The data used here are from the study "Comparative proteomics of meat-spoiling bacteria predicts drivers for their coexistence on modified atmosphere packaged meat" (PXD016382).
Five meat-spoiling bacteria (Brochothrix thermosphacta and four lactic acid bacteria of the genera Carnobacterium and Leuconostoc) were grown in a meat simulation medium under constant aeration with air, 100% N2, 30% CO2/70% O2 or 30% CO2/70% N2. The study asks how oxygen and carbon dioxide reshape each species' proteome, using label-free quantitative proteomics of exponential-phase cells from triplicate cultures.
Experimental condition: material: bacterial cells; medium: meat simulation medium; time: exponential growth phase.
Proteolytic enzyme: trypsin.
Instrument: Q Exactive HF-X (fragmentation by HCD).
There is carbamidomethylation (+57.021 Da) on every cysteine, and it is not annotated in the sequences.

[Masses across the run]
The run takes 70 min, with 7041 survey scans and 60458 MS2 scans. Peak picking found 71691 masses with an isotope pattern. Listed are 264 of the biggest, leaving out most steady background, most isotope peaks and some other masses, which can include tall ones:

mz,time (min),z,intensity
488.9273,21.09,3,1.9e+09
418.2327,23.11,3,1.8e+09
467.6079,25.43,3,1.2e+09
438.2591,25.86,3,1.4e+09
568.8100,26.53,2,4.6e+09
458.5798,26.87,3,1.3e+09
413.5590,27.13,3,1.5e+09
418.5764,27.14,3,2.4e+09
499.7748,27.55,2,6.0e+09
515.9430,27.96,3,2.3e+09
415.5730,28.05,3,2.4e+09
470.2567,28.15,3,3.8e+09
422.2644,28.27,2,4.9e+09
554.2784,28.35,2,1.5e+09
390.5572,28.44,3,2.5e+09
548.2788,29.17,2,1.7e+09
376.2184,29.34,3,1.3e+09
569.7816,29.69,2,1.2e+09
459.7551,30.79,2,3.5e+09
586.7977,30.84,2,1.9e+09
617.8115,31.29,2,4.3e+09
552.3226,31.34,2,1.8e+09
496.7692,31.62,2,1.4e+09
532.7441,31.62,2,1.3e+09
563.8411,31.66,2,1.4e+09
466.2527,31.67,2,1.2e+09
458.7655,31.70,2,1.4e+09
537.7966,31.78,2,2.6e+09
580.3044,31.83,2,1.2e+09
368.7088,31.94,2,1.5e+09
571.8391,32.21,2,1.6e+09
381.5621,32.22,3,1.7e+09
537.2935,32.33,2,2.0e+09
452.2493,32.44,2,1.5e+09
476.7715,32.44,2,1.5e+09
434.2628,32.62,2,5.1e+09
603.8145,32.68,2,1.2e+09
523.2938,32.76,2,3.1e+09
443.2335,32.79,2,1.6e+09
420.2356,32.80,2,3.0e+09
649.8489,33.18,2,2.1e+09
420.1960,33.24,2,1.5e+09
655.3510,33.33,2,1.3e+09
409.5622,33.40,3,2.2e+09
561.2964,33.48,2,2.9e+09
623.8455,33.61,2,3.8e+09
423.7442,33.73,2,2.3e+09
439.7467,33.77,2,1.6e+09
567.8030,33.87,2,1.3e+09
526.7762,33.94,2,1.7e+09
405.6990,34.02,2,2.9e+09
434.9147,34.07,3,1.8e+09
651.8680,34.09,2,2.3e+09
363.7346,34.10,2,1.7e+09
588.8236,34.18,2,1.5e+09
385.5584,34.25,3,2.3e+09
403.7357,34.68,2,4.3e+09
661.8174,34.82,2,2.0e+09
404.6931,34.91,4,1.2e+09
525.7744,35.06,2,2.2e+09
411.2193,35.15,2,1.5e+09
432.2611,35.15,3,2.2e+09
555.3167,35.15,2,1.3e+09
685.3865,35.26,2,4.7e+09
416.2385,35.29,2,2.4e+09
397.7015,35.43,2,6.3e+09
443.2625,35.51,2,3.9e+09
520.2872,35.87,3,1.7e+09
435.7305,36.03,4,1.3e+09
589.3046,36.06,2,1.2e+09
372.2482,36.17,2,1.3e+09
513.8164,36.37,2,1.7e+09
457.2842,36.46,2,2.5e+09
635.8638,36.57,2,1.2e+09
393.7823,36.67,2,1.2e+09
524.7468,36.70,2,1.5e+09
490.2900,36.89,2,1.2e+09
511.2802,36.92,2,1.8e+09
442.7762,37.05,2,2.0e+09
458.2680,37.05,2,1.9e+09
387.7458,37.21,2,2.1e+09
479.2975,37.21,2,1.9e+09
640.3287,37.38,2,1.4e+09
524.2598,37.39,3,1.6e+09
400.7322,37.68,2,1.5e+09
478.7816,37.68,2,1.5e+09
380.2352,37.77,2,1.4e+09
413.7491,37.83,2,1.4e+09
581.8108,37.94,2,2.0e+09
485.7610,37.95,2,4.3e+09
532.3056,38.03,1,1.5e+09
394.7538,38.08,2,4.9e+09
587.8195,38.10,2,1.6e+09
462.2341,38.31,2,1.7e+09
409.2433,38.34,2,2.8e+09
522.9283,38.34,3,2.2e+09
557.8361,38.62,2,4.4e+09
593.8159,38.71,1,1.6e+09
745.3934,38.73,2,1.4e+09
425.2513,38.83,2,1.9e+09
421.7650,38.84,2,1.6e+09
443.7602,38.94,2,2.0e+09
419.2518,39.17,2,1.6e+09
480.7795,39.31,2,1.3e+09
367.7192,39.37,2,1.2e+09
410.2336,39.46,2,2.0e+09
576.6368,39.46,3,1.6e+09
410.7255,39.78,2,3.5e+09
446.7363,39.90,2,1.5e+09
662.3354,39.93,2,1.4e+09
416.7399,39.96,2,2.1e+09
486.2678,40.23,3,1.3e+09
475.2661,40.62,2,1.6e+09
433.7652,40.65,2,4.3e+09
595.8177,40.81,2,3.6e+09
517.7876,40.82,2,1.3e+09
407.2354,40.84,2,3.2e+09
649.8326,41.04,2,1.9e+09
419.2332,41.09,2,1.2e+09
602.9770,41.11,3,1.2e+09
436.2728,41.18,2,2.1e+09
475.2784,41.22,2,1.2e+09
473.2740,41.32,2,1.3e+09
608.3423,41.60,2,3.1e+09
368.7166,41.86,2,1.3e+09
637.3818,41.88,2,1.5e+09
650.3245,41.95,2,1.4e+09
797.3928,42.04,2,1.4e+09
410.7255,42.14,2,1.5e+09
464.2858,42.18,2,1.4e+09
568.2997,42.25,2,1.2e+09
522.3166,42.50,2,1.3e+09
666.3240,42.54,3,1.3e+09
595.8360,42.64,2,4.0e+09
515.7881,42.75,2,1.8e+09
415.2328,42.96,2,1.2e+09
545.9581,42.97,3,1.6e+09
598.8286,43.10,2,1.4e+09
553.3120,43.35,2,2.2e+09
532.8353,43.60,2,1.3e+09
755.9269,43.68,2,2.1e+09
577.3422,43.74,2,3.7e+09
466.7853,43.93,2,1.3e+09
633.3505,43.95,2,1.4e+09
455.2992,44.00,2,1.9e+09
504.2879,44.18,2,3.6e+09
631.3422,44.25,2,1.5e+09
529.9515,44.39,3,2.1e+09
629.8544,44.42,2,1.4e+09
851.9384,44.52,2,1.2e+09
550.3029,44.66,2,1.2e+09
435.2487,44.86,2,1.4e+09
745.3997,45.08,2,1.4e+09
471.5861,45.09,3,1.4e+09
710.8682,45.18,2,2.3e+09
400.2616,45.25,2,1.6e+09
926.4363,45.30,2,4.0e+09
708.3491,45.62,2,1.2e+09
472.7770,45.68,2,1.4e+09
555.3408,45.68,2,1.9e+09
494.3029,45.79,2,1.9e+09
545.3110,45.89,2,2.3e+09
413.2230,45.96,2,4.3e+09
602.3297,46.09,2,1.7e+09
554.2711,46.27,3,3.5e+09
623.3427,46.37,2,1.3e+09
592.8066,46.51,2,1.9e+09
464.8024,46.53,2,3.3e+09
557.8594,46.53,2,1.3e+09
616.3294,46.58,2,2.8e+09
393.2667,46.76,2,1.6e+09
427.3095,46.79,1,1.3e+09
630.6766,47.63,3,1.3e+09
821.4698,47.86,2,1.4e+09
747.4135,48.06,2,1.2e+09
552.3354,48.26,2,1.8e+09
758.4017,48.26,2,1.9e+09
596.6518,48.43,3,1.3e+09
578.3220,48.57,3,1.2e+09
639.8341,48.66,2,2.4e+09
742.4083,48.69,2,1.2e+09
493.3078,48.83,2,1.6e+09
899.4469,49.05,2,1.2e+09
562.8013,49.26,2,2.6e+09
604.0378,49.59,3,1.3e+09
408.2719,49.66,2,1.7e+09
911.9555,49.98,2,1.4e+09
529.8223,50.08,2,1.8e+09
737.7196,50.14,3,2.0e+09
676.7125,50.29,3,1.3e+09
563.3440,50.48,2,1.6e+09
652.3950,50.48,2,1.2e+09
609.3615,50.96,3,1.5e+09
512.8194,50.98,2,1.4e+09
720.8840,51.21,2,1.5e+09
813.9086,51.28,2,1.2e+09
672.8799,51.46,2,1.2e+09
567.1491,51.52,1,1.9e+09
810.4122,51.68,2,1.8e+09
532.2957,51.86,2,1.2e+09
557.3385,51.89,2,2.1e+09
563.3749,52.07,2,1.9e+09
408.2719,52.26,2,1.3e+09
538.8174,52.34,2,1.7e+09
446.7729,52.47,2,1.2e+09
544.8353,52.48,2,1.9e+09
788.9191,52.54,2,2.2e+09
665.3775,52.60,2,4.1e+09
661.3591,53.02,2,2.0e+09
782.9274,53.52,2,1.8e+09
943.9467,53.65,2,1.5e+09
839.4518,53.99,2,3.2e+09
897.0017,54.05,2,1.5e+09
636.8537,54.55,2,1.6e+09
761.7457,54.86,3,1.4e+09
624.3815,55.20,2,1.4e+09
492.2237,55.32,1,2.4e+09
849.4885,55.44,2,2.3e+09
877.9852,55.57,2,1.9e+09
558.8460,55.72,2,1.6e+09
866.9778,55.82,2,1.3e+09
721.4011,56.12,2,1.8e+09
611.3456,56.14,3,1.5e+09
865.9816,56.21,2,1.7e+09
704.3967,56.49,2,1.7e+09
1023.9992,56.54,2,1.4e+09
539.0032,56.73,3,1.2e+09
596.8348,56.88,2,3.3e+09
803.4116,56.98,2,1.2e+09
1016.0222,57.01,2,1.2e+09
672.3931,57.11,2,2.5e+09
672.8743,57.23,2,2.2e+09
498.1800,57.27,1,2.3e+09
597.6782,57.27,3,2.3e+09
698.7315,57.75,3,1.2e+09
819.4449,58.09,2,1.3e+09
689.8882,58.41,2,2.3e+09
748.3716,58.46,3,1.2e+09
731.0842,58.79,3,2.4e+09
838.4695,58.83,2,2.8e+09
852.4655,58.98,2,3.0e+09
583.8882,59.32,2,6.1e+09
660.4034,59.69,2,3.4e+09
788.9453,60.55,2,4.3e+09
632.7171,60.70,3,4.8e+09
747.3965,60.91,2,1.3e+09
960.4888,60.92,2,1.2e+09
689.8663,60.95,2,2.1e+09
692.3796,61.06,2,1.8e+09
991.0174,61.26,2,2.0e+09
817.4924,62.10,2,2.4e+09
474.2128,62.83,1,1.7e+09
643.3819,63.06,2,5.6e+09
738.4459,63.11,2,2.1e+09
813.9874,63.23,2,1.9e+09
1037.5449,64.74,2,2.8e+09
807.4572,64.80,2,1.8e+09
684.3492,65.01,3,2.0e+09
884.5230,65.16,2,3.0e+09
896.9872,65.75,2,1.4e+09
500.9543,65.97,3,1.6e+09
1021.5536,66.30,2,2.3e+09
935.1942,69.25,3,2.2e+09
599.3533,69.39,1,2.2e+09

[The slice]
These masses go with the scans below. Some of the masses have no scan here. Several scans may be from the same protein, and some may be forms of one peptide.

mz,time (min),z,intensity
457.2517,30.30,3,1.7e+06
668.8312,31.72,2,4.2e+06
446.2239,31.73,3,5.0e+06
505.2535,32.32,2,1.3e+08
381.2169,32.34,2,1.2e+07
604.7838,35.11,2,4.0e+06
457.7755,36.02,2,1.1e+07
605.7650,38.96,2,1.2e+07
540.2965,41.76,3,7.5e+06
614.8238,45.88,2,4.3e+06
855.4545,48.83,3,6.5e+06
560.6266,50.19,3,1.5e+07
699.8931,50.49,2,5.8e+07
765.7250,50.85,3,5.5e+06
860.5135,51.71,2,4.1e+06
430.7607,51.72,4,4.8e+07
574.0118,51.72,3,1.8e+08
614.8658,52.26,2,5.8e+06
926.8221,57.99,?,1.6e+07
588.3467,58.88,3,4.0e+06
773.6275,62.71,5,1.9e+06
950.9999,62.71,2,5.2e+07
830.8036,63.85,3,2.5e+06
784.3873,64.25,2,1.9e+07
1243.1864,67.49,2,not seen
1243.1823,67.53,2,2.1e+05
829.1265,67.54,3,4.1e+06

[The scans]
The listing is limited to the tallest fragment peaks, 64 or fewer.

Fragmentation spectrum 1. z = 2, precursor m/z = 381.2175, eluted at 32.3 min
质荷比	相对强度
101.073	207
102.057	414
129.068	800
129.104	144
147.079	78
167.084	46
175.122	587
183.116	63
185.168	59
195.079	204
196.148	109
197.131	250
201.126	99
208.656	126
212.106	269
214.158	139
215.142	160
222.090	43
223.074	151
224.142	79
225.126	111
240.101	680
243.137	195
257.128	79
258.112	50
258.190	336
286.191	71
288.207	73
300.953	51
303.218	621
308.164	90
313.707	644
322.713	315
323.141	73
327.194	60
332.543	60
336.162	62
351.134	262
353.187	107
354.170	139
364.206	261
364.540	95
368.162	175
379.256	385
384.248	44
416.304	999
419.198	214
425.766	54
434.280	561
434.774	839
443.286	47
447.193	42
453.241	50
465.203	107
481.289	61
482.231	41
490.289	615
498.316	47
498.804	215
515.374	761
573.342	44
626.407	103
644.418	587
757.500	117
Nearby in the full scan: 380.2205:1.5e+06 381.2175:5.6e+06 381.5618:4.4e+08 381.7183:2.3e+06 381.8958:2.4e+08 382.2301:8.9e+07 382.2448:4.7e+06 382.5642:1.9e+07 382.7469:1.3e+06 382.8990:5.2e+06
Assigned peaks: y1 175.122 | y2 288.207 | y5 573.342
Candidates:
1) TSVADLR [0.90]
Protein: Putative hydrolase, walJ (BTBSAS_50035, A0A2X0RMB4)

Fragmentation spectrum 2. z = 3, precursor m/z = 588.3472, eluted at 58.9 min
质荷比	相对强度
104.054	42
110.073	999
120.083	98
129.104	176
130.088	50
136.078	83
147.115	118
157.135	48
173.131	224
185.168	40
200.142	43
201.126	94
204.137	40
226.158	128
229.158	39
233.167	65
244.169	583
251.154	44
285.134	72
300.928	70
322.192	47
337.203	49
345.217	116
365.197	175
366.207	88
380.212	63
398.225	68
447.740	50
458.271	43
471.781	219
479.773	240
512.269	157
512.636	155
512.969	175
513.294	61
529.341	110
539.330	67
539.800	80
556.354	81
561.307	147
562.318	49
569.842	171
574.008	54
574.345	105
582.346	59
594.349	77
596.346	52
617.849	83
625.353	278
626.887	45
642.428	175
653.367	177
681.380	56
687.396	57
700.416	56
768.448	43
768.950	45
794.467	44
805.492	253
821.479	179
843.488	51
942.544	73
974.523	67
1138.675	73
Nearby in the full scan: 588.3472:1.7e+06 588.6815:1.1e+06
Assigned peaks: y1 147.115 | y2 244.169 | y3 345.217 | y5 529.341 | y6 642.428 | y7 805.492 | y8 942.544 | y8 2+ 471.781 | y10 1138.675 | y10 2+ 569.842 | y13 2+ 768.448 | y13 3+ 512.636 | b3 365.197 | b4 512.269 | b5 625.353 | b7 821.479 | b8 2+ 479.773 | b9 2+ 561.307 | b10 2+ 617.849 | b11 2+ 653.367 | y1-H2O 129.104 | y1-NH3 130.088 | y2-H2O 226.158 | a2 200.142 | a3 337.203 | parent-H2O 3+ 582.346 | int(LH) 251.154 | int(LHF) 398.225 | int(PVHYIA) 681.380 | immonium H 110.073 | immonium F 120.083 | immonium Y 136.078 | y13 3+ isotope 512.969 | y13 2+ isotope 768.950
Candidates:
1) (+43.01)-ALHFLPVHYIAITPK [0.80]
Protein: Lactate utilization protein C (CNY62_08475, A0A291BZ09), if the peptide is right

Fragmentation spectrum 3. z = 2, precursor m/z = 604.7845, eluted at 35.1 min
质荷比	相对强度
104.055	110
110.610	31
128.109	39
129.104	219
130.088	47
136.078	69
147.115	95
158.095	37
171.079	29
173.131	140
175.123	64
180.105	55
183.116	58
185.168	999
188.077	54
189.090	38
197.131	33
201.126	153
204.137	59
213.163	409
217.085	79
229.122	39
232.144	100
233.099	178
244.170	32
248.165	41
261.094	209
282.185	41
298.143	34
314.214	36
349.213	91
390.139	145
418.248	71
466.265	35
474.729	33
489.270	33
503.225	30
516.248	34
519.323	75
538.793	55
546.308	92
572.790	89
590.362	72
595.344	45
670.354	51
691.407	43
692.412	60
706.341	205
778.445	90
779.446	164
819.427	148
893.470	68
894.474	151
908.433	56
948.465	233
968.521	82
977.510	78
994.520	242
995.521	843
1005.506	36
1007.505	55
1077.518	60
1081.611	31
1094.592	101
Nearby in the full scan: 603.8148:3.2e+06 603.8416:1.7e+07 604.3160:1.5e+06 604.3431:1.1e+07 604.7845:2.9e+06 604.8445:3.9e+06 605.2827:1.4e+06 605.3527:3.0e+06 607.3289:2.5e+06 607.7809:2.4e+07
Assigned peaks: y1 175.123 | y2 232.144 | y4 418.248 | y5 546.308 | y6 706.341 | y7 819.427 | y8 948.465 | y9 1077.518 | b2 261.094 | b3 390.139 | b4 503.225 | y1-NH3 158.095 | a2 233.099 | immonium M 104.055
Candidates:
1) MEELCQSVGR [0.99]
Protein: Putative hydrolase, walJ (BTBSAS_50035, A0A2X0RMB4)
Probably mixed in: IVTDSTAGLTTK, 2+, precursor 603.84. Ions: y1 147.115 | b2 213.163 | y2 248.165 | b3 314.214 | y3 349.213 | y5 519.323 | y6 590.362 | y7 691.407 | y8 778.445 | y9 893.470 | y10 994.520

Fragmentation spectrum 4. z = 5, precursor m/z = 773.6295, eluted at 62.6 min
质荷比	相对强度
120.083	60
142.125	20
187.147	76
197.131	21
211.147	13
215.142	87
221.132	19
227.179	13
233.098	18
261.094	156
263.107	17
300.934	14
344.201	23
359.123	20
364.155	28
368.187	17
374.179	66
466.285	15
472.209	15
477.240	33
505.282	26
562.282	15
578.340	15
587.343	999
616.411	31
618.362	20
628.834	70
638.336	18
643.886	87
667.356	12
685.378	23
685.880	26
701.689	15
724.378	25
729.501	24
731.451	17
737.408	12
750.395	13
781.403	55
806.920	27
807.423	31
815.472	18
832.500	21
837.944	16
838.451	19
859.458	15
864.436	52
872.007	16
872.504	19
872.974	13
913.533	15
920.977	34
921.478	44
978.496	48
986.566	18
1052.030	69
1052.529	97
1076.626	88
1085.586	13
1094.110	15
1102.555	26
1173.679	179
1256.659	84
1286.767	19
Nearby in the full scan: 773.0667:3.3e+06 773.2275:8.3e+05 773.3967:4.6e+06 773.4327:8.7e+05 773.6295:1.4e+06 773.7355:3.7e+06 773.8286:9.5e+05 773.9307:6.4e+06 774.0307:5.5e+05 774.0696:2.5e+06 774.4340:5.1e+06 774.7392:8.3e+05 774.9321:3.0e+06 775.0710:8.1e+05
Assigned peaks: y6 616.411 | y7 729.501 | y15 2+ 815.472 | y16 2+ 872.007 | y18 2+ 986.566 | y20 2+ 1094.110 | b9 2+ 562.282 | b11 2+ 667.356 | b12 2+ 724.378 | b13 2+ 781.403 | b14 2+ 837.944 | y20-NH3 2+ 1085.586 | immonium F 120.083 | b14 2+ isotope 838.451 | y16 2+ isotope 872.504
Candidates:
1) IREDVPHFEPLNNLSQTQLADKTQDELLAILTAK at M+3 [0.90]
Protein: Lactate utilization protein C (CNY62_08475, A0A291BZ09)

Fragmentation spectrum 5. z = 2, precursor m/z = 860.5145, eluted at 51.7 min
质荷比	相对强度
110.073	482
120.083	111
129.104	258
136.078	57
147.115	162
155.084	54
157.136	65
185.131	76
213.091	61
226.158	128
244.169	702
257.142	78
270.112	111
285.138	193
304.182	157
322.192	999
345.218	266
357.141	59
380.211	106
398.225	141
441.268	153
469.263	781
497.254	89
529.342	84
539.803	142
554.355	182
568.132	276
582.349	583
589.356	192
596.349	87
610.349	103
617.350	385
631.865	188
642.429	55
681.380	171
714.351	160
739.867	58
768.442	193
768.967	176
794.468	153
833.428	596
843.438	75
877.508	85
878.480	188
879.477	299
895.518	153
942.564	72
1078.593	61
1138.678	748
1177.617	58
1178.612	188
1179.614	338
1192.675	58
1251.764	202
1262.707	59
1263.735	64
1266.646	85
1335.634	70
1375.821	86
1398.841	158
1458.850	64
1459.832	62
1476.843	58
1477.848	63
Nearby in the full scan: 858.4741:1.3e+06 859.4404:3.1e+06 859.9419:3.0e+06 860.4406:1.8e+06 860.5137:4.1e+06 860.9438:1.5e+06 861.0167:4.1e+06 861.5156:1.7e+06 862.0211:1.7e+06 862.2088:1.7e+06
Assigned peaks: y1 147.115 | y2 244.169 | y3 345.218 | y5 529.342 | y6 642.429 | y10 1138.678 | y11 1251.764 | y12 1398.841 | b2 185.131 | b3 322.192 | b4 469.263 | b5 582.349 | b9 1078.593 | b9 2+ 539.803 | b10 2+ 596.349 | b11 2+ 631.865 | y1-H2O 129.104 | y2-H2O 226.158 | b3-H2O 304.182 | b13-H2O 1458.850 | a2 157.136 | a4 441.268 | a5 554.355 | int(HF-CO) 257.142 | int(HF) 285.138 | int(LHF) 398.225 | int(PVHY) 497.254 | int(PVHYIA) 681.380 | immonium H 110.073 | immonium F 120.083 | immonium Y 136.078
Candidates:
1) ALHFLPVHYIAITPK [0.99]
Protein: Lactate utilization protein C (CNY62_08475, A0A291BZ09)

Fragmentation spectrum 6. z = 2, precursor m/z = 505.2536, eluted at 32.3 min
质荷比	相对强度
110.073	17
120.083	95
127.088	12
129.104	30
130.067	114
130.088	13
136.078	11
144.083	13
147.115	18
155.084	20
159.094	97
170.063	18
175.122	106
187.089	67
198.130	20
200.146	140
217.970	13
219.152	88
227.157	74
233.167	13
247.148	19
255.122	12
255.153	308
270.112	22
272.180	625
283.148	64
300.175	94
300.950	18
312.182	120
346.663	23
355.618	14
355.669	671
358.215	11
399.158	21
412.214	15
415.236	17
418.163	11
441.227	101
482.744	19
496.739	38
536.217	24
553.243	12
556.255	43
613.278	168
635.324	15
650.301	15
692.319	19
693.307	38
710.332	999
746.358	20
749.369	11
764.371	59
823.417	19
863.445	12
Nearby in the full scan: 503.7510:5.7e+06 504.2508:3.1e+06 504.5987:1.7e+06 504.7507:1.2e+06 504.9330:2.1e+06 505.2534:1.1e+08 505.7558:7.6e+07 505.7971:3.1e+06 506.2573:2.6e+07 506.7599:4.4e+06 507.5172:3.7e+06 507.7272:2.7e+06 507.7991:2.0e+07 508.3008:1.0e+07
Assigned peaks: y1 175.122 | y2 312.182 | y3 441.227 | y4 556.255 | y5 613.278 | y6 710.332 | y6 2+ 355.669 | y7 823.417 | y7 2+ 412.214 | b2 300.175 | y6-H2O 692.319 | y6-NH3 693.307 | y6-H2O 2+ 346.663 | a2 272.180 | parent-NH3 2+ 496.739 | int(PG-CO) 127.088 | int(PG) 155.084 | int(PGD) 270.112 | int(PGDE) 399.158 | int(PGDEH) 536.217 | immonium H 110.073 | immonium W 159.094
Candidates:
1) WLPGDEHR [0.99]
Protein: Lactate utilization protein C (CNY62_08475, A0A291BZ09)

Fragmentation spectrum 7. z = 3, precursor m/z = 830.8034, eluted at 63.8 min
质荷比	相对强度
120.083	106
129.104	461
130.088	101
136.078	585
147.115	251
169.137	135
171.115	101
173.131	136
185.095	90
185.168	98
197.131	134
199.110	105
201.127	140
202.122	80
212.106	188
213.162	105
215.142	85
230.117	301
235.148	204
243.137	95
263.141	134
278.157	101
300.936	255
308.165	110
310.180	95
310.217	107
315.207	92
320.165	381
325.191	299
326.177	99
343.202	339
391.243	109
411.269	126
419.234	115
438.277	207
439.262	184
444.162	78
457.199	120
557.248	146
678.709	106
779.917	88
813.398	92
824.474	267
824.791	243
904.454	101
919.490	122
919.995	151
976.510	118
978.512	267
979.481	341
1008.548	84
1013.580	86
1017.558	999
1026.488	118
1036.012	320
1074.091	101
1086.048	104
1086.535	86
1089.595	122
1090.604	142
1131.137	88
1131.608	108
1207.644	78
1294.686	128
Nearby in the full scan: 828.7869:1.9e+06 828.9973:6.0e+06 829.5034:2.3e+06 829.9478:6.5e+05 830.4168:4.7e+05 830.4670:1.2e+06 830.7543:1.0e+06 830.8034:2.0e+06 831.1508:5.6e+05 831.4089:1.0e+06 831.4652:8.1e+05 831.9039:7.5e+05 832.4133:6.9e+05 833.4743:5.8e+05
Assigned peaks: y1 147.115 | y2 278.157 | y3 391.243 | y8 978.512 | y10 1207.644 | y11 1294.686 | y16 2+ 919.490 | y18 2+ 1017.558 | y19 2+ 1074.091 | b2 230.117 | b3 343.202 | y1-H2O 129.104 | y1-NH3 130.088 | y18-H2O 2+ 1008.548 | b2-H2O 212.106 | b3-H2O 325.191 | b3-NH3 326.177 | b4-H2O 438.277 | b4-NH3 439.262 | a2 202.122 | a3 315.207 | parent-H2O 3+ 824.474 | parent-NH3 3+ 824.791 | int(PV-CO) 169.137 | int(SL-CO) 173.131 | int(VL-CO) 185.168 | int(PV) 197.131 | int(SL) 201.127 | int(VL) 213.162 | int(TI) 215.142 | int(LE) 243.137 | int(IPV) 310.217 | immonium F 120.083 | y16 2+ isotope 919.995
Candidates:
1) QTIIPVLETSLSTKPFEDVLMK at M+1 [0.45]
2) QTLIPVLETSLSTKPFEDVLMK at M+1 [0.45]
The I/L forms fit the peaks equally well.
Protein: Putative VanZ like family protein (BTBSAS_40071, A0A2X0QXX7)

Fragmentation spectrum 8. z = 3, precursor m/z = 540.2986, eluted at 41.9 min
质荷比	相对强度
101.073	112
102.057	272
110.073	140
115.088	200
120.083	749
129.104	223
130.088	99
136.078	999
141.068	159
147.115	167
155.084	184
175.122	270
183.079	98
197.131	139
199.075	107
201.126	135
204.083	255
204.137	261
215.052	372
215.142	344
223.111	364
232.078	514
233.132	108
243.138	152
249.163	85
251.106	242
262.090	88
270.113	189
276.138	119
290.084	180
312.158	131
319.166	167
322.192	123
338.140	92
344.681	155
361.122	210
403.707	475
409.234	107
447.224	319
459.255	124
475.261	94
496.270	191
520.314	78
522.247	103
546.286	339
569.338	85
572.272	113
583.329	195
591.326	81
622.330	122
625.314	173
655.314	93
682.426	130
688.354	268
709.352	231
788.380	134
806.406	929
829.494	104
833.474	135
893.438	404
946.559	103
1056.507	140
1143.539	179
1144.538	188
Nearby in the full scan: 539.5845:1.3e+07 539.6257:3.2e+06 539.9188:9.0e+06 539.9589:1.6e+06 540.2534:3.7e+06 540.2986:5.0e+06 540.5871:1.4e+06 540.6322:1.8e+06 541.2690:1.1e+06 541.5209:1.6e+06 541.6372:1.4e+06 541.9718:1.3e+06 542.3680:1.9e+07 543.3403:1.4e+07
Assigned peaks: y1 147.115 | y5 591.326 | y7 833.474 | y8 946.559 | y1-NH3 130.088 | b2-NH3 183.079 | b7-H2O 655.314 | a1 101.073 | immonium H 110.073
Candidates:
1) QAEGSSIIELAHHVK [0.90]
Protein: ATP-dependent RecD2 DNA helicase (recD2, A0A1D2LFR3)

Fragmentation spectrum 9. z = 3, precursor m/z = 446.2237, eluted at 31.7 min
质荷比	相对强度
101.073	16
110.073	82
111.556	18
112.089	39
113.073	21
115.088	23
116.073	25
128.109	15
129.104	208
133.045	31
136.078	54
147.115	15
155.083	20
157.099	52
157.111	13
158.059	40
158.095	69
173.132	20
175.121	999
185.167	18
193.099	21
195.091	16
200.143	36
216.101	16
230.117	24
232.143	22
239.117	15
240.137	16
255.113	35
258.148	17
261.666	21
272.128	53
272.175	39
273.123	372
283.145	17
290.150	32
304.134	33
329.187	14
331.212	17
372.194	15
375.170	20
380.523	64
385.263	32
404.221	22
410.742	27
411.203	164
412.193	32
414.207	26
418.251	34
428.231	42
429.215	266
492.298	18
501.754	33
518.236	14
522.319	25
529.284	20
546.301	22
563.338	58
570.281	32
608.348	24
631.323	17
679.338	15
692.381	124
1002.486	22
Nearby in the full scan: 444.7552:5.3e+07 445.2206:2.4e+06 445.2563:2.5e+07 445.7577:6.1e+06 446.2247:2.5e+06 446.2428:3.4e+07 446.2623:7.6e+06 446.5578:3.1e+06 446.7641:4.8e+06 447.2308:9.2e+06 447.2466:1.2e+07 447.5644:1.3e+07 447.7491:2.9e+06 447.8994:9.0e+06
Against scan 3, the neutral mass is about 128.09 Da heavier. The peaks in common include that scan's y1, y2, y4 and y5. Shifted by that mass: that scan's b3 to 518.236 (b4 here), b4 to 631.323 (b5 here).
Assigned peaks: y1 175.121 | y2 232.143 | y3 331.212 | y4 418.251 | y5 546.301 | b4 518.236 | b5 631.323 | y1-H2O 157.111 | y1-NH3 158.095 | y5-NH3 529.284 | int(QSVG) 372.194 | immonium Q 101.073 | immonium R-NH3 112.089 | immonium C(cam) 133.045
Candidates:
1) KMEELCQSVGR [0.98]
Protein: Putative hydrolase, walJ (BTBSAS_50035, A0A2X0RMB4)

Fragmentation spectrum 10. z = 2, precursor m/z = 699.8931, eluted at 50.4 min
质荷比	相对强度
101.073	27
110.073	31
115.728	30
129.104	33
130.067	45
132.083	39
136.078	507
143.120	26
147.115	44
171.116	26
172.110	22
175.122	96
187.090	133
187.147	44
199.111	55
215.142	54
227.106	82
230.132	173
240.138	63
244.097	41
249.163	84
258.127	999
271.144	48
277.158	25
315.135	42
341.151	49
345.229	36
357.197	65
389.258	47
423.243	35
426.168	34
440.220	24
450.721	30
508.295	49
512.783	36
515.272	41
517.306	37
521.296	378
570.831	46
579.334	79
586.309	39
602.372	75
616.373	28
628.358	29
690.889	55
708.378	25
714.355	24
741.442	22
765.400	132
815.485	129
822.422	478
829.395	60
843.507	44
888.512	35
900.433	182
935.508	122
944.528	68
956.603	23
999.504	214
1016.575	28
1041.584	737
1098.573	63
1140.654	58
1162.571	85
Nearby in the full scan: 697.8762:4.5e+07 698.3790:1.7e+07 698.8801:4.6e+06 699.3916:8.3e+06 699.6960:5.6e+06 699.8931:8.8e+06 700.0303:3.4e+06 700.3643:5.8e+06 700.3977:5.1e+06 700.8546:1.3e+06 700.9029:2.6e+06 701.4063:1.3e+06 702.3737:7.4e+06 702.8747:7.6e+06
Assigned peaks: y1 175.122 | y3 389.258 | y5 602.372 | y7 815.485 | y8 944.528 | y9 1041.584 | y9 2+ 521.296 | y10 1140.654 | y10 2+ 570.831 | b2 258.127 | b3 357.197 | y9-NH3 2+ 512.783 | a2 230.132 | int(TI-CO) 187.147 | int(PE-CO) 199.111 | int(TI) 215.142 | int(PE) 227.106 | int(EN) 244.097 | int(PEN) 341.151 | int(VPEN) 440.220
Candidates:
1) AWVPENVNVTIR at M+1 [0.90]
Protein: Potassium-dependent GTPase involved in ribosome 30S assembly (yqeH, A0A1D2KYZ3)
Probably mixed in: TAIHYGADAVYIGGEAYGLR, 3+, precursor 699.70. Ions: y3 345.229 | b4 423.243 | y4 508.295 | y5 579.334 | b5 586.309 | y6 708.378 | y7 765.400 | y8 822.422 | b8 829.395 | b9 900.433 | y9 935.508 | b10 999.504 | y10 1098.573 | b11 1162.571

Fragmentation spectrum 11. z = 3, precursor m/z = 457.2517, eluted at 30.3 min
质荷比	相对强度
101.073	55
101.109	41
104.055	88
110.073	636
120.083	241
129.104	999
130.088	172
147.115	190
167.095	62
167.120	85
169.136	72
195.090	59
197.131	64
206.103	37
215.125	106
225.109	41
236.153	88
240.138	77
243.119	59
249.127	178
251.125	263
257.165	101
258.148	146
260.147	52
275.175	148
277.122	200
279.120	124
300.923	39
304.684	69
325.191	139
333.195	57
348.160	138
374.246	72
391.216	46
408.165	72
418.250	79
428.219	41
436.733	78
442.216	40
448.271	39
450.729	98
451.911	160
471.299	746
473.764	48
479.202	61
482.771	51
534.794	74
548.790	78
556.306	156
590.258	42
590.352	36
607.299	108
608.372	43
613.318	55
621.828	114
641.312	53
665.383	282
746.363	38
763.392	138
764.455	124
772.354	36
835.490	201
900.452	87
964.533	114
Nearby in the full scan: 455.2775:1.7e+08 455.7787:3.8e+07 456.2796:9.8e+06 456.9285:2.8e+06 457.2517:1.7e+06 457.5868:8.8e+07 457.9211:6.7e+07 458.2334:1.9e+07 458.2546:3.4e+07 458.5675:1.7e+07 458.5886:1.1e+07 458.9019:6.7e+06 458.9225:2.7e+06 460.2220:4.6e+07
Assigned peaks: -
Candidates: unidentified

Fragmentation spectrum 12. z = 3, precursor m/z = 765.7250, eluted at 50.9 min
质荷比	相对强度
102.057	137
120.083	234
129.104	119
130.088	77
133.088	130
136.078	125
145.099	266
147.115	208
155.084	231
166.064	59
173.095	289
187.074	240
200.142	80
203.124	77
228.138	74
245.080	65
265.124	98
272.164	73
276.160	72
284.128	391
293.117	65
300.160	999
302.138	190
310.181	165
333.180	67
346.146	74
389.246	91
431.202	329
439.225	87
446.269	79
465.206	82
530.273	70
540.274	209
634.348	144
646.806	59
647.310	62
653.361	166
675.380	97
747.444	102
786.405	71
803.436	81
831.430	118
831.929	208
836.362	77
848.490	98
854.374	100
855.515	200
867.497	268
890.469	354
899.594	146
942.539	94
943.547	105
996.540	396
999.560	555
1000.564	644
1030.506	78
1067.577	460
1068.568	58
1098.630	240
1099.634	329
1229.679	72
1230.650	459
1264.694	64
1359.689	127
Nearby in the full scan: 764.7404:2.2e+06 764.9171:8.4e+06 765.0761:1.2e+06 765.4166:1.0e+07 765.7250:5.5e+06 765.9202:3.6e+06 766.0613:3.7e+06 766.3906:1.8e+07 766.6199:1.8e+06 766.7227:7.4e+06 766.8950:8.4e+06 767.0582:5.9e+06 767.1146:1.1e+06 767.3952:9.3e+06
Assigned peaks: y1 147.115 | y3 333.180 | y4 446.269 | y6 675.380 | y7 803.436 | y8 890.469 | b2 245.080 | b7 854.374 | b11 2+ 646.806 | y1-H2O 129.104 | y1-NH3 130.088 | y7-NH3 786.405 | b7-H2O 836.362 | a1 102.057 | immonium F 120.083 | b11 2+ isotope 647.310
Candidates:
1) EDVPHFEPLNNLSQTQLADK [0.90]
Protein: Lactate utilization protein C (CNY62_08475, A0A291BZ09)
Probably mixed in: ATEYAETLLTEYK, 2+, precursor 766.39. Ions: b2 173.095 | b3 302.138 | y2 310.181 | y3 439.225 | b4 465.206 | y4 540.274 | y5 653.361 | y7 867.497 | y8 996.540 | y9 1067.577 | y11 1359.689

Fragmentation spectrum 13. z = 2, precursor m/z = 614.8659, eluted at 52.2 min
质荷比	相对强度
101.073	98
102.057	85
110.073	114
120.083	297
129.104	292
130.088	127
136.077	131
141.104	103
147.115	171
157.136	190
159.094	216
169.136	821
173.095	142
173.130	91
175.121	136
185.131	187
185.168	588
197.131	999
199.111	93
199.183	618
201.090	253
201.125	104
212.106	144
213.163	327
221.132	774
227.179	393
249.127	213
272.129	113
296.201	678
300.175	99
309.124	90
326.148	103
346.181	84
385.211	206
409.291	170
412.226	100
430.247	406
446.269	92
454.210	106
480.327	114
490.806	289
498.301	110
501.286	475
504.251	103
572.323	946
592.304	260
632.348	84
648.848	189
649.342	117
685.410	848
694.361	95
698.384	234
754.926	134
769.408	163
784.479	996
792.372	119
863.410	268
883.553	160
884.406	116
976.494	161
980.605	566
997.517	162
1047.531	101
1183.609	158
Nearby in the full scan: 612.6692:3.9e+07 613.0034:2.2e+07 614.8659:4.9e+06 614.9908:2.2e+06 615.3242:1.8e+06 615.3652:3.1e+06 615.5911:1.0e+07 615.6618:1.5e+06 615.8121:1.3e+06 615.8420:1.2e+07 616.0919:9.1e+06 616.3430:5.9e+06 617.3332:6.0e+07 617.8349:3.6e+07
Assigned peaks: y1 175.121 | y4 430.247 | y5 501.286 | y6 572.323 | y7 685.410 | y8 784.479 | y9 883.553 | y10 980.605 | y10 2+ 490.806 | b2 249.127 | b3 346.181 | a2 221.132 | int(PVV) 296.201 | int(PVVLA) 480.327 | immonium F 120.083
Candidates:
1) TFPVVLAAPTGR [0.99]
Protein: ATP-dependent RecD2 DNA helicase (recD2, A0A1D2LFR3)
Probably mixed in: ILAEAPNNQLVIWLDHKDNQK, 4+, precursor 615.59. Ions: y1 147.115 | b2 227.179 | b5 498.301 | y4 504.251 | y5 632.348 | y6 769.408 | y8 997.517 | y9 1183.609

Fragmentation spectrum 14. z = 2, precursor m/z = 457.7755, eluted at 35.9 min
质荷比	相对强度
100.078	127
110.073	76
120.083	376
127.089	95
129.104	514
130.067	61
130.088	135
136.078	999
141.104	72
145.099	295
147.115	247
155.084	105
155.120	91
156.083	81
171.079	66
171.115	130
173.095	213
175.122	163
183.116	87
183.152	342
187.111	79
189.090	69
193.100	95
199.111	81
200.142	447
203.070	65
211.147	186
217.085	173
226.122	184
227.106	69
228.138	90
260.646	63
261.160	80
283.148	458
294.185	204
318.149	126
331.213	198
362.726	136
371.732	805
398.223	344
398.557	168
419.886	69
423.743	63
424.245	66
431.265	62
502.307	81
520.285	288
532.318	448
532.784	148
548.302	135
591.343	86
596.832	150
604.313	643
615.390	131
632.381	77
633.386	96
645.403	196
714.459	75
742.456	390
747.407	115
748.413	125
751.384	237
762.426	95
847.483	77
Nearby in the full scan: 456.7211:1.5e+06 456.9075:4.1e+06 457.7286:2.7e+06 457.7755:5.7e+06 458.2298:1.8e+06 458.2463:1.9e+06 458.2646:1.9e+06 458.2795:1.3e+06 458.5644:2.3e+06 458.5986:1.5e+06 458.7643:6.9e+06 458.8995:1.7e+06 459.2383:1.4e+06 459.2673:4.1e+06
Assigned peaks: y1 147.115 | y2 261.160 | y4 431.265 | y5 532.318 | y6 645.403 | y7 742.456 | y7 2+ 371.732 | b2 173.095 | y1-H2O 129.104 | y1-NH3 130.088 | y7-H2O 2+ 362.726 | b2-H2O 155.084 | a2 145.099
Candidates:
1) ATPLTGLNK [0.99]
Protein: Putative hydrolase, walJ (BTBSAS_50035, A0A2X0RMB4)

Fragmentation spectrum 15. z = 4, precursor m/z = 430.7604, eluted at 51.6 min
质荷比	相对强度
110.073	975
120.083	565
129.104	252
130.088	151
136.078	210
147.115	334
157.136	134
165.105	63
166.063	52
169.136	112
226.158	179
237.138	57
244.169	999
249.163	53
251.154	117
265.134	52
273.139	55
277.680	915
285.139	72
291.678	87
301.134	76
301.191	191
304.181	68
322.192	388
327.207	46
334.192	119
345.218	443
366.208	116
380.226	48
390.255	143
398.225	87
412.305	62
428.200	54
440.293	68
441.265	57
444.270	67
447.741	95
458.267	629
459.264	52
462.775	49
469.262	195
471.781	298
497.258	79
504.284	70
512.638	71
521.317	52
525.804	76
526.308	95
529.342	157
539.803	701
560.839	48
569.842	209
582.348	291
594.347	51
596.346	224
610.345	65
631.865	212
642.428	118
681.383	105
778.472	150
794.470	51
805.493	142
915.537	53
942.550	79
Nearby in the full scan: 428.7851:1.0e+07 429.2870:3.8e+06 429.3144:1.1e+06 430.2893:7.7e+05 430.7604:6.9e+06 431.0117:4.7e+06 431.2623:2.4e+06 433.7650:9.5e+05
Same neutral mass as scan 5, at another charge and at about the same time. Recurring here: that scan's b9 2+, b10 2+, b11 2+, y1, y2, y3, y5 and y6.
Assigned peaks: y1 147.115 | y2 244.169 | y3 345.218 | y5 529.342 | y6 642.428 | y7 805.493 | y8 942.550 | y8 2+ 471.781 | y9 2+ 521.317 | y10 2+ 569.842 | y13 3+ 512.638 | b3 322.192 | b4 469.262 | b5 582.348 | b5 2+ 291.678 | b7 778.472 | b8 915.537 | b8 2+ 458.267 | b9 2+ 539.803 | b10 2+ 596.346 | b11 2+ 631.865 | y1-H2O 129.104 | y1-NH3 130.088 | y2-H2O 226.158 | y3-H2O 327.207 | y4-H2O 440.293 | y8-H2O 2+ 462.775 | y10-H2O 2+ 560.839 | b3-H2O 304.181 | a2 157.136 | a4 441.265 | int(VH) 237.138 | int(LH) 251.154 | int(HY-CO) 273.139 | int(HF) 285.139 | int(HY) 301.134 | int(PVH) 334.192 | int(LHF) 398.225 | int(PVHY) 497.258 | int(PVHYI) 610.345 | int(PVHYIA) 681.383 | immonium H 110.073 | immonium F 120.083 | immonium Y 136.078
Candidates:
1) ALHFLPVHYIAITPK [0.99]
Protein: Lactate utilization protein C (CNY62_08475, A0A291BZ09)

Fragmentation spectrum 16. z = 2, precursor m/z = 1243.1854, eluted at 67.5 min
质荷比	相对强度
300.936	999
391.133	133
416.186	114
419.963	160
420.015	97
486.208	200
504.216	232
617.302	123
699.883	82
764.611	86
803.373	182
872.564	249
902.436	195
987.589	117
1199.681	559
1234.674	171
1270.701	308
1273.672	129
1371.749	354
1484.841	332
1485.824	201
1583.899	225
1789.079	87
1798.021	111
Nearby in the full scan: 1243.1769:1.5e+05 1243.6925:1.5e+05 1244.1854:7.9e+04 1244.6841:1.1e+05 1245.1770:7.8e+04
Assigned peaks: y7 872.564 | y8 987.589 | y10 1199.681 | y11 1270.701 | y12 1371.749 | y13 1484.841 | y14 1583.899 | y16 1798.021 | b3 391.133 | b4 504.216 | b5 617.302 | b7 803.373 | b8 902.436 | b4-H2O 486.208 | parent-NH3 2+ 1234.674
Candidates:
1) CETLLADVVLTAPDDLRETLLK [0.99]
Protein: Lactate utilization protein C (CNY62_08475, A0A291BZ09)

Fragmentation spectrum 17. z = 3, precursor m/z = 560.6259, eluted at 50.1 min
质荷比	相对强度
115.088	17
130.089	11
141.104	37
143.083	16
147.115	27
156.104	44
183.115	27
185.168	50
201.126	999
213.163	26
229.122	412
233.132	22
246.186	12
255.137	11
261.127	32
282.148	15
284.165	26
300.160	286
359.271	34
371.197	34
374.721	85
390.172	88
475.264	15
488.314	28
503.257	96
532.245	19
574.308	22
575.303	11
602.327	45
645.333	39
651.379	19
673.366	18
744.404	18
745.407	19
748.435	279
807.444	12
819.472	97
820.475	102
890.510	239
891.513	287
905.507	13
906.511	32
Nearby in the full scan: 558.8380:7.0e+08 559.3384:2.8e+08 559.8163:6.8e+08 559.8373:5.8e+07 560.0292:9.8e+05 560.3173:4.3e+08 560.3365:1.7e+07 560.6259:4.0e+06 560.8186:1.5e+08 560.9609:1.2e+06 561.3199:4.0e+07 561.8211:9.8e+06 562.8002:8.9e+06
Assigned peaks: -
Candidates: not identified

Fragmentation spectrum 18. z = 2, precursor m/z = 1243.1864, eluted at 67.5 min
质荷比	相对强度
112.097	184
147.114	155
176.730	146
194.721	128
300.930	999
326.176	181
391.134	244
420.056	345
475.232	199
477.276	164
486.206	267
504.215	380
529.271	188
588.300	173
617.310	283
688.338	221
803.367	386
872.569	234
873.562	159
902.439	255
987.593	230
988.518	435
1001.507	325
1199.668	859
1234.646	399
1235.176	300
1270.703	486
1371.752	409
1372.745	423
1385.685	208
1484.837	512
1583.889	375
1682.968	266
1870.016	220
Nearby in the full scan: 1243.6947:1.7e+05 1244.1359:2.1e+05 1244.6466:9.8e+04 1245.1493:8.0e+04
The same precursor as scan 16 and at about the same time. Shared peaks include that scan's b8, y7, y8, y10, y11, y12, y13 and y14.
Assigned peaks: y1 147.114 | y7 872.569 | y8 987.593 | y10 1199.668 | y11 1270.703 | y12 1371.752 | y13 1484.837 | y14 1583.889 | y15 1682.968 | b3 391.134 | b4 504.215 | b5 617.310 | b6 688.338 | b7 803.367 | b8 902.439 | b9 1001.507 | b4-H2O 486.206 | parent-NH3 2+ 1234.646 | y12 isotope 1372.745
Candidates:
1) CETLLADVVLTAPDDLRETLLK [0.99]
Protein: Lactate utilization protein C (CNY62_08475, A0A291BZ09)

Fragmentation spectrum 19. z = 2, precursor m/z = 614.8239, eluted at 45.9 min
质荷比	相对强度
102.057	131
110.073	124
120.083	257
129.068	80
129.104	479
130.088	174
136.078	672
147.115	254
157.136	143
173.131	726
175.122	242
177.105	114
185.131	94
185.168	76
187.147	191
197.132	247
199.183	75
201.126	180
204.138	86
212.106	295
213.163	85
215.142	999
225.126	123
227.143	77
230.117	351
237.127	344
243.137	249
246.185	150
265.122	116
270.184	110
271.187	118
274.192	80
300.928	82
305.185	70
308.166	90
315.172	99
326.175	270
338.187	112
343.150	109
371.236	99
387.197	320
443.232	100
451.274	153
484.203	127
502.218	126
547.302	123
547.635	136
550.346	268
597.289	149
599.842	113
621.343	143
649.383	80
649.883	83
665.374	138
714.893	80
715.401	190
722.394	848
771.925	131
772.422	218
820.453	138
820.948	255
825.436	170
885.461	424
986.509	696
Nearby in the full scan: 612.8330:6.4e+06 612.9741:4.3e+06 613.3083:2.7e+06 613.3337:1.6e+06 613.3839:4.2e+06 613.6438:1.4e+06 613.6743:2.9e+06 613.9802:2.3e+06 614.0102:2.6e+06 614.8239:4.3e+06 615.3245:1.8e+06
Assigned peaks: y1 175.122 | y2 338.187 | y3 451.274 | y4 550.346 | y5 665.374 | y6 722.394 | y7 885.461 | y7 2+ 443.232 | y8 986.509 | b2 243.137 | b2-H2O 225.126 | b3-H2O 326.175 | a1 102.057 | a2 215.142 | immonium Y 136.078
Candidates:
1) EITYGDVIYR [0.99]
Protein: ATP-dependent RecD2 DNA helicase (recD2, A0A1D2LFR3)

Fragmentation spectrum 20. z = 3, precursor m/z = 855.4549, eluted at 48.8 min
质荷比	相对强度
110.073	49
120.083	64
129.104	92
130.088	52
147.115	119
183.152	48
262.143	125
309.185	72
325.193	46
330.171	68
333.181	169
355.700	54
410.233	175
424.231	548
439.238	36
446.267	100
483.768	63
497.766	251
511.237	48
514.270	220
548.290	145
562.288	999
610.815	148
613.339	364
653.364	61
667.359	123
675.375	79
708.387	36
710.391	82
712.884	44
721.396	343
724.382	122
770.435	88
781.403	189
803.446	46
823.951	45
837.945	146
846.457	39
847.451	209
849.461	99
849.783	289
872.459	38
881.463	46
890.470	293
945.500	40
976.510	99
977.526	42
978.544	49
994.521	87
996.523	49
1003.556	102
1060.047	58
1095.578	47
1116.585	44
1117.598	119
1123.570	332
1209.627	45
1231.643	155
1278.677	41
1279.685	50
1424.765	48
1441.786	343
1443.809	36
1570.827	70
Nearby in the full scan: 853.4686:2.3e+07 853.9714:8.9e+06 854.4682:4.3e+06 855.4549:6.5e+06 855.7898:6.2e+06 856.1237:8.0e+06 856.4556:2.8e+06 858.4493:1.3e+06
Against scan 12, this peptide measures about 269.19 Da heavier. Shared peaks include that scan's y1, y3, y4, y6 and y8. Moved by the same mass, divided by the ion's charge: that scan's b2 to 514.270 (b4 here), b7 to 1123.570 (b9 here), b11 2+ to 781.403 (b13 2+ here).
Assigned peaks: y1 147.115 | y2 262.143 | y3 333.181 | y4 446.267 | y6 675.375 | y8 890.470 | y9 1003.556 | y10 1117.598 | y11 1231.643 | y13 1441.786 | y13 2+ 721.396 | y14 1570.827 | y17 2+ 976.510 | b4 514.270 | b5 613.339 | b6 710.391 | b6 2+ 355.700 | b7 847.451 | b7 2+ 424.231 | b8 994.521 | b8 2+ 497.766 | b9 1123.570 | b9 2+ 562.288 | b10 2+ 610.815 | b11 2+ 667.359 | b12 2+ 724.382 | b13 2+ 781.403 | b14 2+ 837.945 | b15 2+ 881.463 | b16 2+ 945.500 | b18 2+ 1060.047 | b19 2+ 1116.585 | b21 2+ 1209.627 | y1-H2O 129.104 | y1-NH3 130.088 | y8-H2O 872.459 | y13-NH3 1424.765 | y13-NH3 2+ 712.884 | a9 1095.578 | parent-NH3 3+ 849.783 | int(PLN) 325.193 | int(PLNN) 439.238 | int(PHFE) 511.237 | immonium H 110.073 | immonium F 120.083
Candidates:
1) IREDVPHFEPLNNLSQTQLADK [0.99]
Protein: Lactate utilization protein C (CNY62_08475, A0A291BZ09)

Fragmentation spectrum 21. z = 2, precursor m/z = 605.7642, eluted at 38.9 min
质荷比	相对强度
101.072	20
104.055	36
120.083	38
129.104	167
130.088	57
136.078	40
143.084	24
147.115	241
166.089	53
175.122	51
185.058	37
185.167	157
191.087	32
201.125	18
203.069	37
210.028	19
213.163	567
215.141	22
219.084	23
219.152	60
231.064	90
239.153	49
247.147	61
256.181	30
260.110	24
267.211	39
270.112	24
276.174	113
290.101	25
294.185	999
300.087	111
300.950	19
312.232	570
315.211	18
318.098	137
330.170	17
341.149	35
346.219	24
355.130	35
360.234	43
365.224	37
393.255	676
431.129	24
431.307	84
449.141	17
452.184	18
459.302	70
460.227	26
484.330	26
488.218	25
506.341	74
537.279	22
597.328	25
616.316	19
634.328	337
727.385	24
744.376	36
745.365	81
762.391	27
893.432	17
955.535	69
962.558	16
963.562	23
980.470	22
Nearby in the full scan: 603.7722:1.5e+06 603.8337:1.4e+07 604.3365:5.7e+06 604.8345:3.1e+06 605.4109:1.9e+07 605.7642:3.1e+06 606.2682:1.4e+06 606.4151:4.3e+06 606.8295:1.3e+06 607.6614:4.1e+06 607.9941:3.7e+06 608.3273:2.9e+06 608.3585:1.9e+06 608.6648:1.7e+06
Assigned peaks: y1 147.115 | y2 294.185 | y3 365.224 | y5 537.279 | y6 634.328 | y7 762.391 | y8 893.432 | y9 980.470 | b2 231.064 | b3 318.098 | b4 449.141 | y1-H2O 129.104 | y1-NH3 130.088 | y2-H2O 276.174 | y6-H2O 616.316 | y7-H2O 744.376 | y7-NH3 745.365 | b3-H2O 300.087 | b4-H2O 431.129 | a2 203.069 | a3 290.101 | int(SM-CO) 191.087 | int(SM) 219.084 | int(MQ) 260.110 | int(PGD) 270.112 | int(PGDA) 341.149 | int(PGDAF) 488.218 | immonium Q 101.072 | immonium M 104.055 | immonium F 120.083
Candidates:
1) DDSMQPGDAFK [0.99]
Protein: diacetyl reductase [(S)-acetoin forming] (butA, A0A2X0Q8Y0)

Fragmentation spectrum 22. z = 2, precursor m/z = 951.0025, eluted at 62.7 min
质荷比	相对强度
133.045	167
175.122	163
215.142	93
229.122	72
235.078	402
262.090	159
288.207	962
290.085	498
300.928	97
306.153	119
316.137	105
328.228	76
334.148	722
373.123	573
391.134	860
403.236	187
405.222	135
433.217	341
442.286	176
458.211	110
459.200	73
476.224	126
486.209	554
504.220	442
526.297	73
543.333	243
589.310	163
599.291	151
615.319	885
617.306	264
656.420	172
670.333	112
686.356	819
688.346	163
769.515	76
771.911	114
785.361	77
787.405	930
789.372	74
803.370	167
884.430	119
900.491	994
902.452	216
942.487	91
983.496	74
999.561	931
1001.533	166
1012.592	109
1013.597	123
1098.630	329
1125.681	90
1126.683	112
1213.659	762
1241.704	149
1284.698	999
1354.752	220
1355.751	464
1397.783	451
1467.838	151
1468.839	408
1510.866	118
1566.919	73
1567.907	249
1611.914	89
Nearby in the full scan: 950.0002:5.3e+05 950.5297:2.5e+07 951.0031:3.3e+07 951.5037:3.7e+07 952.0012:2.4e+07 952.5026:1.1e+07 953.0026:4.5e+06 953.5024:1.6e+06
Against scan 16, this peptide measures about 584.37 Da lighter. Recurring here: that scan's b3, b4, b5 and b7. Moved by the same mass: scan 16's y10 to 615.319 (y5 here), y13 to 900.491 (y8 here), y16 to 1213.659 (y11 here).
Assigned peaks: y1 175.122 | y2 288.207 | y3 403.236 | y5 615.319 | y6 686.356 | y7 787.405 | y8 900.491 | y9 999.561 | y10 1098.630 | y11 1213.659 | y12 1284.698 | y13 1397.783 | y14 1510.866 | y15 1611.914 | b2 290.085 | b3 391.134 | b4 504.220 | b5 617.306 | b6 688.346 | b7 803.370 | b3-H2O 373.123 | b4-H2O 486.209 | b5-H2O 599.291 | b6-H2O 670.333 | b7-H2O 785.361 | b8-H2O 884.430 | b9-H2O 983.496 | a1 133.045 | a2 262.090 | a4 476.224 | a5 589.310 | parent-NH3 2+ 942.487 | int(TL) 215.142 | int(DL) 229.122 | int(TLL) 328.228
Candidates:
1) CETLLADVVLTAPDDLR [0.99]
Protein: Lactate utilization protein C (CNY62_08475, A0A291BZ09)

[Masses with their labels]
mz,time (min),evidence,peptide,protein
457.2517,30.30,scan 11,not assigned,-
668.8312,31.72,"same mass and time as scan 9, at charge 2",KMEELCQSVGR,"Putative hydrolase, walJ (A0A2X0RMB4)"
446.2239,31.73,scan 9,KMEELCQSVGR,"Putative hydrolase, walJ (A0A2X0RMB4)"
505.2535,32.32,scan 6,WLPGDEHR,Lactate utilization protein C (A0A291BZ09)
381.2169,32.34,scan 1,TSVADLR,"Putative hydrolase, walJ (A0A2X0RMB4)"
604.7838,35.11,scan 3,MEELCQSVGR,"Putative hydrolase, walJ (A0A2X0RMB4)"
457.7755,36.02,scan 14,ATPLTGLNK,"Putative hydrolase, walJ (A0A2X0RMB4)"
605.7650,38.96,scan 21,DDSMQPGDAFK,butA
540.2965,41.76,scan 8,QAEGSSIIELAHHVK,recD2
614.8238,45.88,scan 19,EITYGDVIYR,recD2
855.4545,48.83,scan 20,IREDVPHFEPLNNLSQTQLADK,Lactate utilization protein C (A0A291BZ09)
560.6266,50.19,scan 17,not assigned,-
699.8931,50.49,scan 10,AWVPENVNVTIR at M+1,yqeH
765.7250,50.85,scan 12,EDVPHFEPLNNLSQTQLADK,Lactate utilization protein C (A0A291BZ09)
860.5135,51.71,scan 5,ALHFLPVHYIAITPK,Lactate utilization protein C (A0A291BZ09)
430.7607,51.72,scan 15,ALHFLPVHYIAITPK,Lactate utilization protein C (A0A291BZ09)
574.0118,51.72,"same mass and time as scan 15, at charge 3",ALHFLPVHYIAITPK,Lactate utilization protein C (A0A291BZ09)
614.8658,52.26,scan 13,TFPVVLAAPTGR,recD2
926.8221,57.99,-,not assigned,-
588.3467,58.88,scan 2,(+43.01)-ALHFLPVHYIAITPK (uncertain),"Lactate utilization protein C (A0A291BZ09), if the peptide is right"
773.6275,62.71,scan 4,IREDVPHFEPLNNLSQTQLADKTQDELLAILTAK at M+3,Lactate utilization protein C (A0A291BZ09)
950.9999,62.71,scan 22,CETLLADVVLTAPDDLR,Lactate utilization protein C (A0A291BZ09)
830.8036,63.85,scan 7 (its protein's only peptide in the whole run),QTIIPVLETSLSTKPFEDVLMK at M+1 (I or L uncertain),Putative VanZ like family protein (A0A2X0QXX7) (rests on one peptide)
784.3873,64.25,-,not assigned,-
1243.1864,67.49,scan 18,CETLLADVVLTAPDDLRETLLK,Lactate utilization protein C (A0A291BZ09)
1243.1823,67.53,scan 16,CETLLADVVLTAPDDLRETLLK,Lactate utilization protein C (A0A291BZ09)
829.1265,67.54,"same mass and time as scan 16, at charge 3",CETLLADVVLTAPDDLRETLLK,Lactate utilization protein C (A0A291BZ09)

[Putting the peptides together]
- Scans 1, 3, 9 and 14: 4 peptides of Putative hydrolase, walJ (BTBSAS_50035, A0A2X0RMB4). These scans cover residues 14-20, 52-62 and 274-282 of its 284 residues.
- Scans 4, 5, 6, 12, 15, 16, 18, 20 and 22: 7 peptides of Lactate utilization protein C (CNY62_08475, A0A291BZ09). These scans cover residues 26-81, 120-127 and 165-179 of its 240 residues. Scan 2 may belong here too.
- Scans 8, 13 and 19: 3 peptides of ATP-dependent RecD2 DNA helicase (recD2, A0A1D2LFR3). These scans cover residues 402-413, 518-532 and 612-621 of its 792 residues.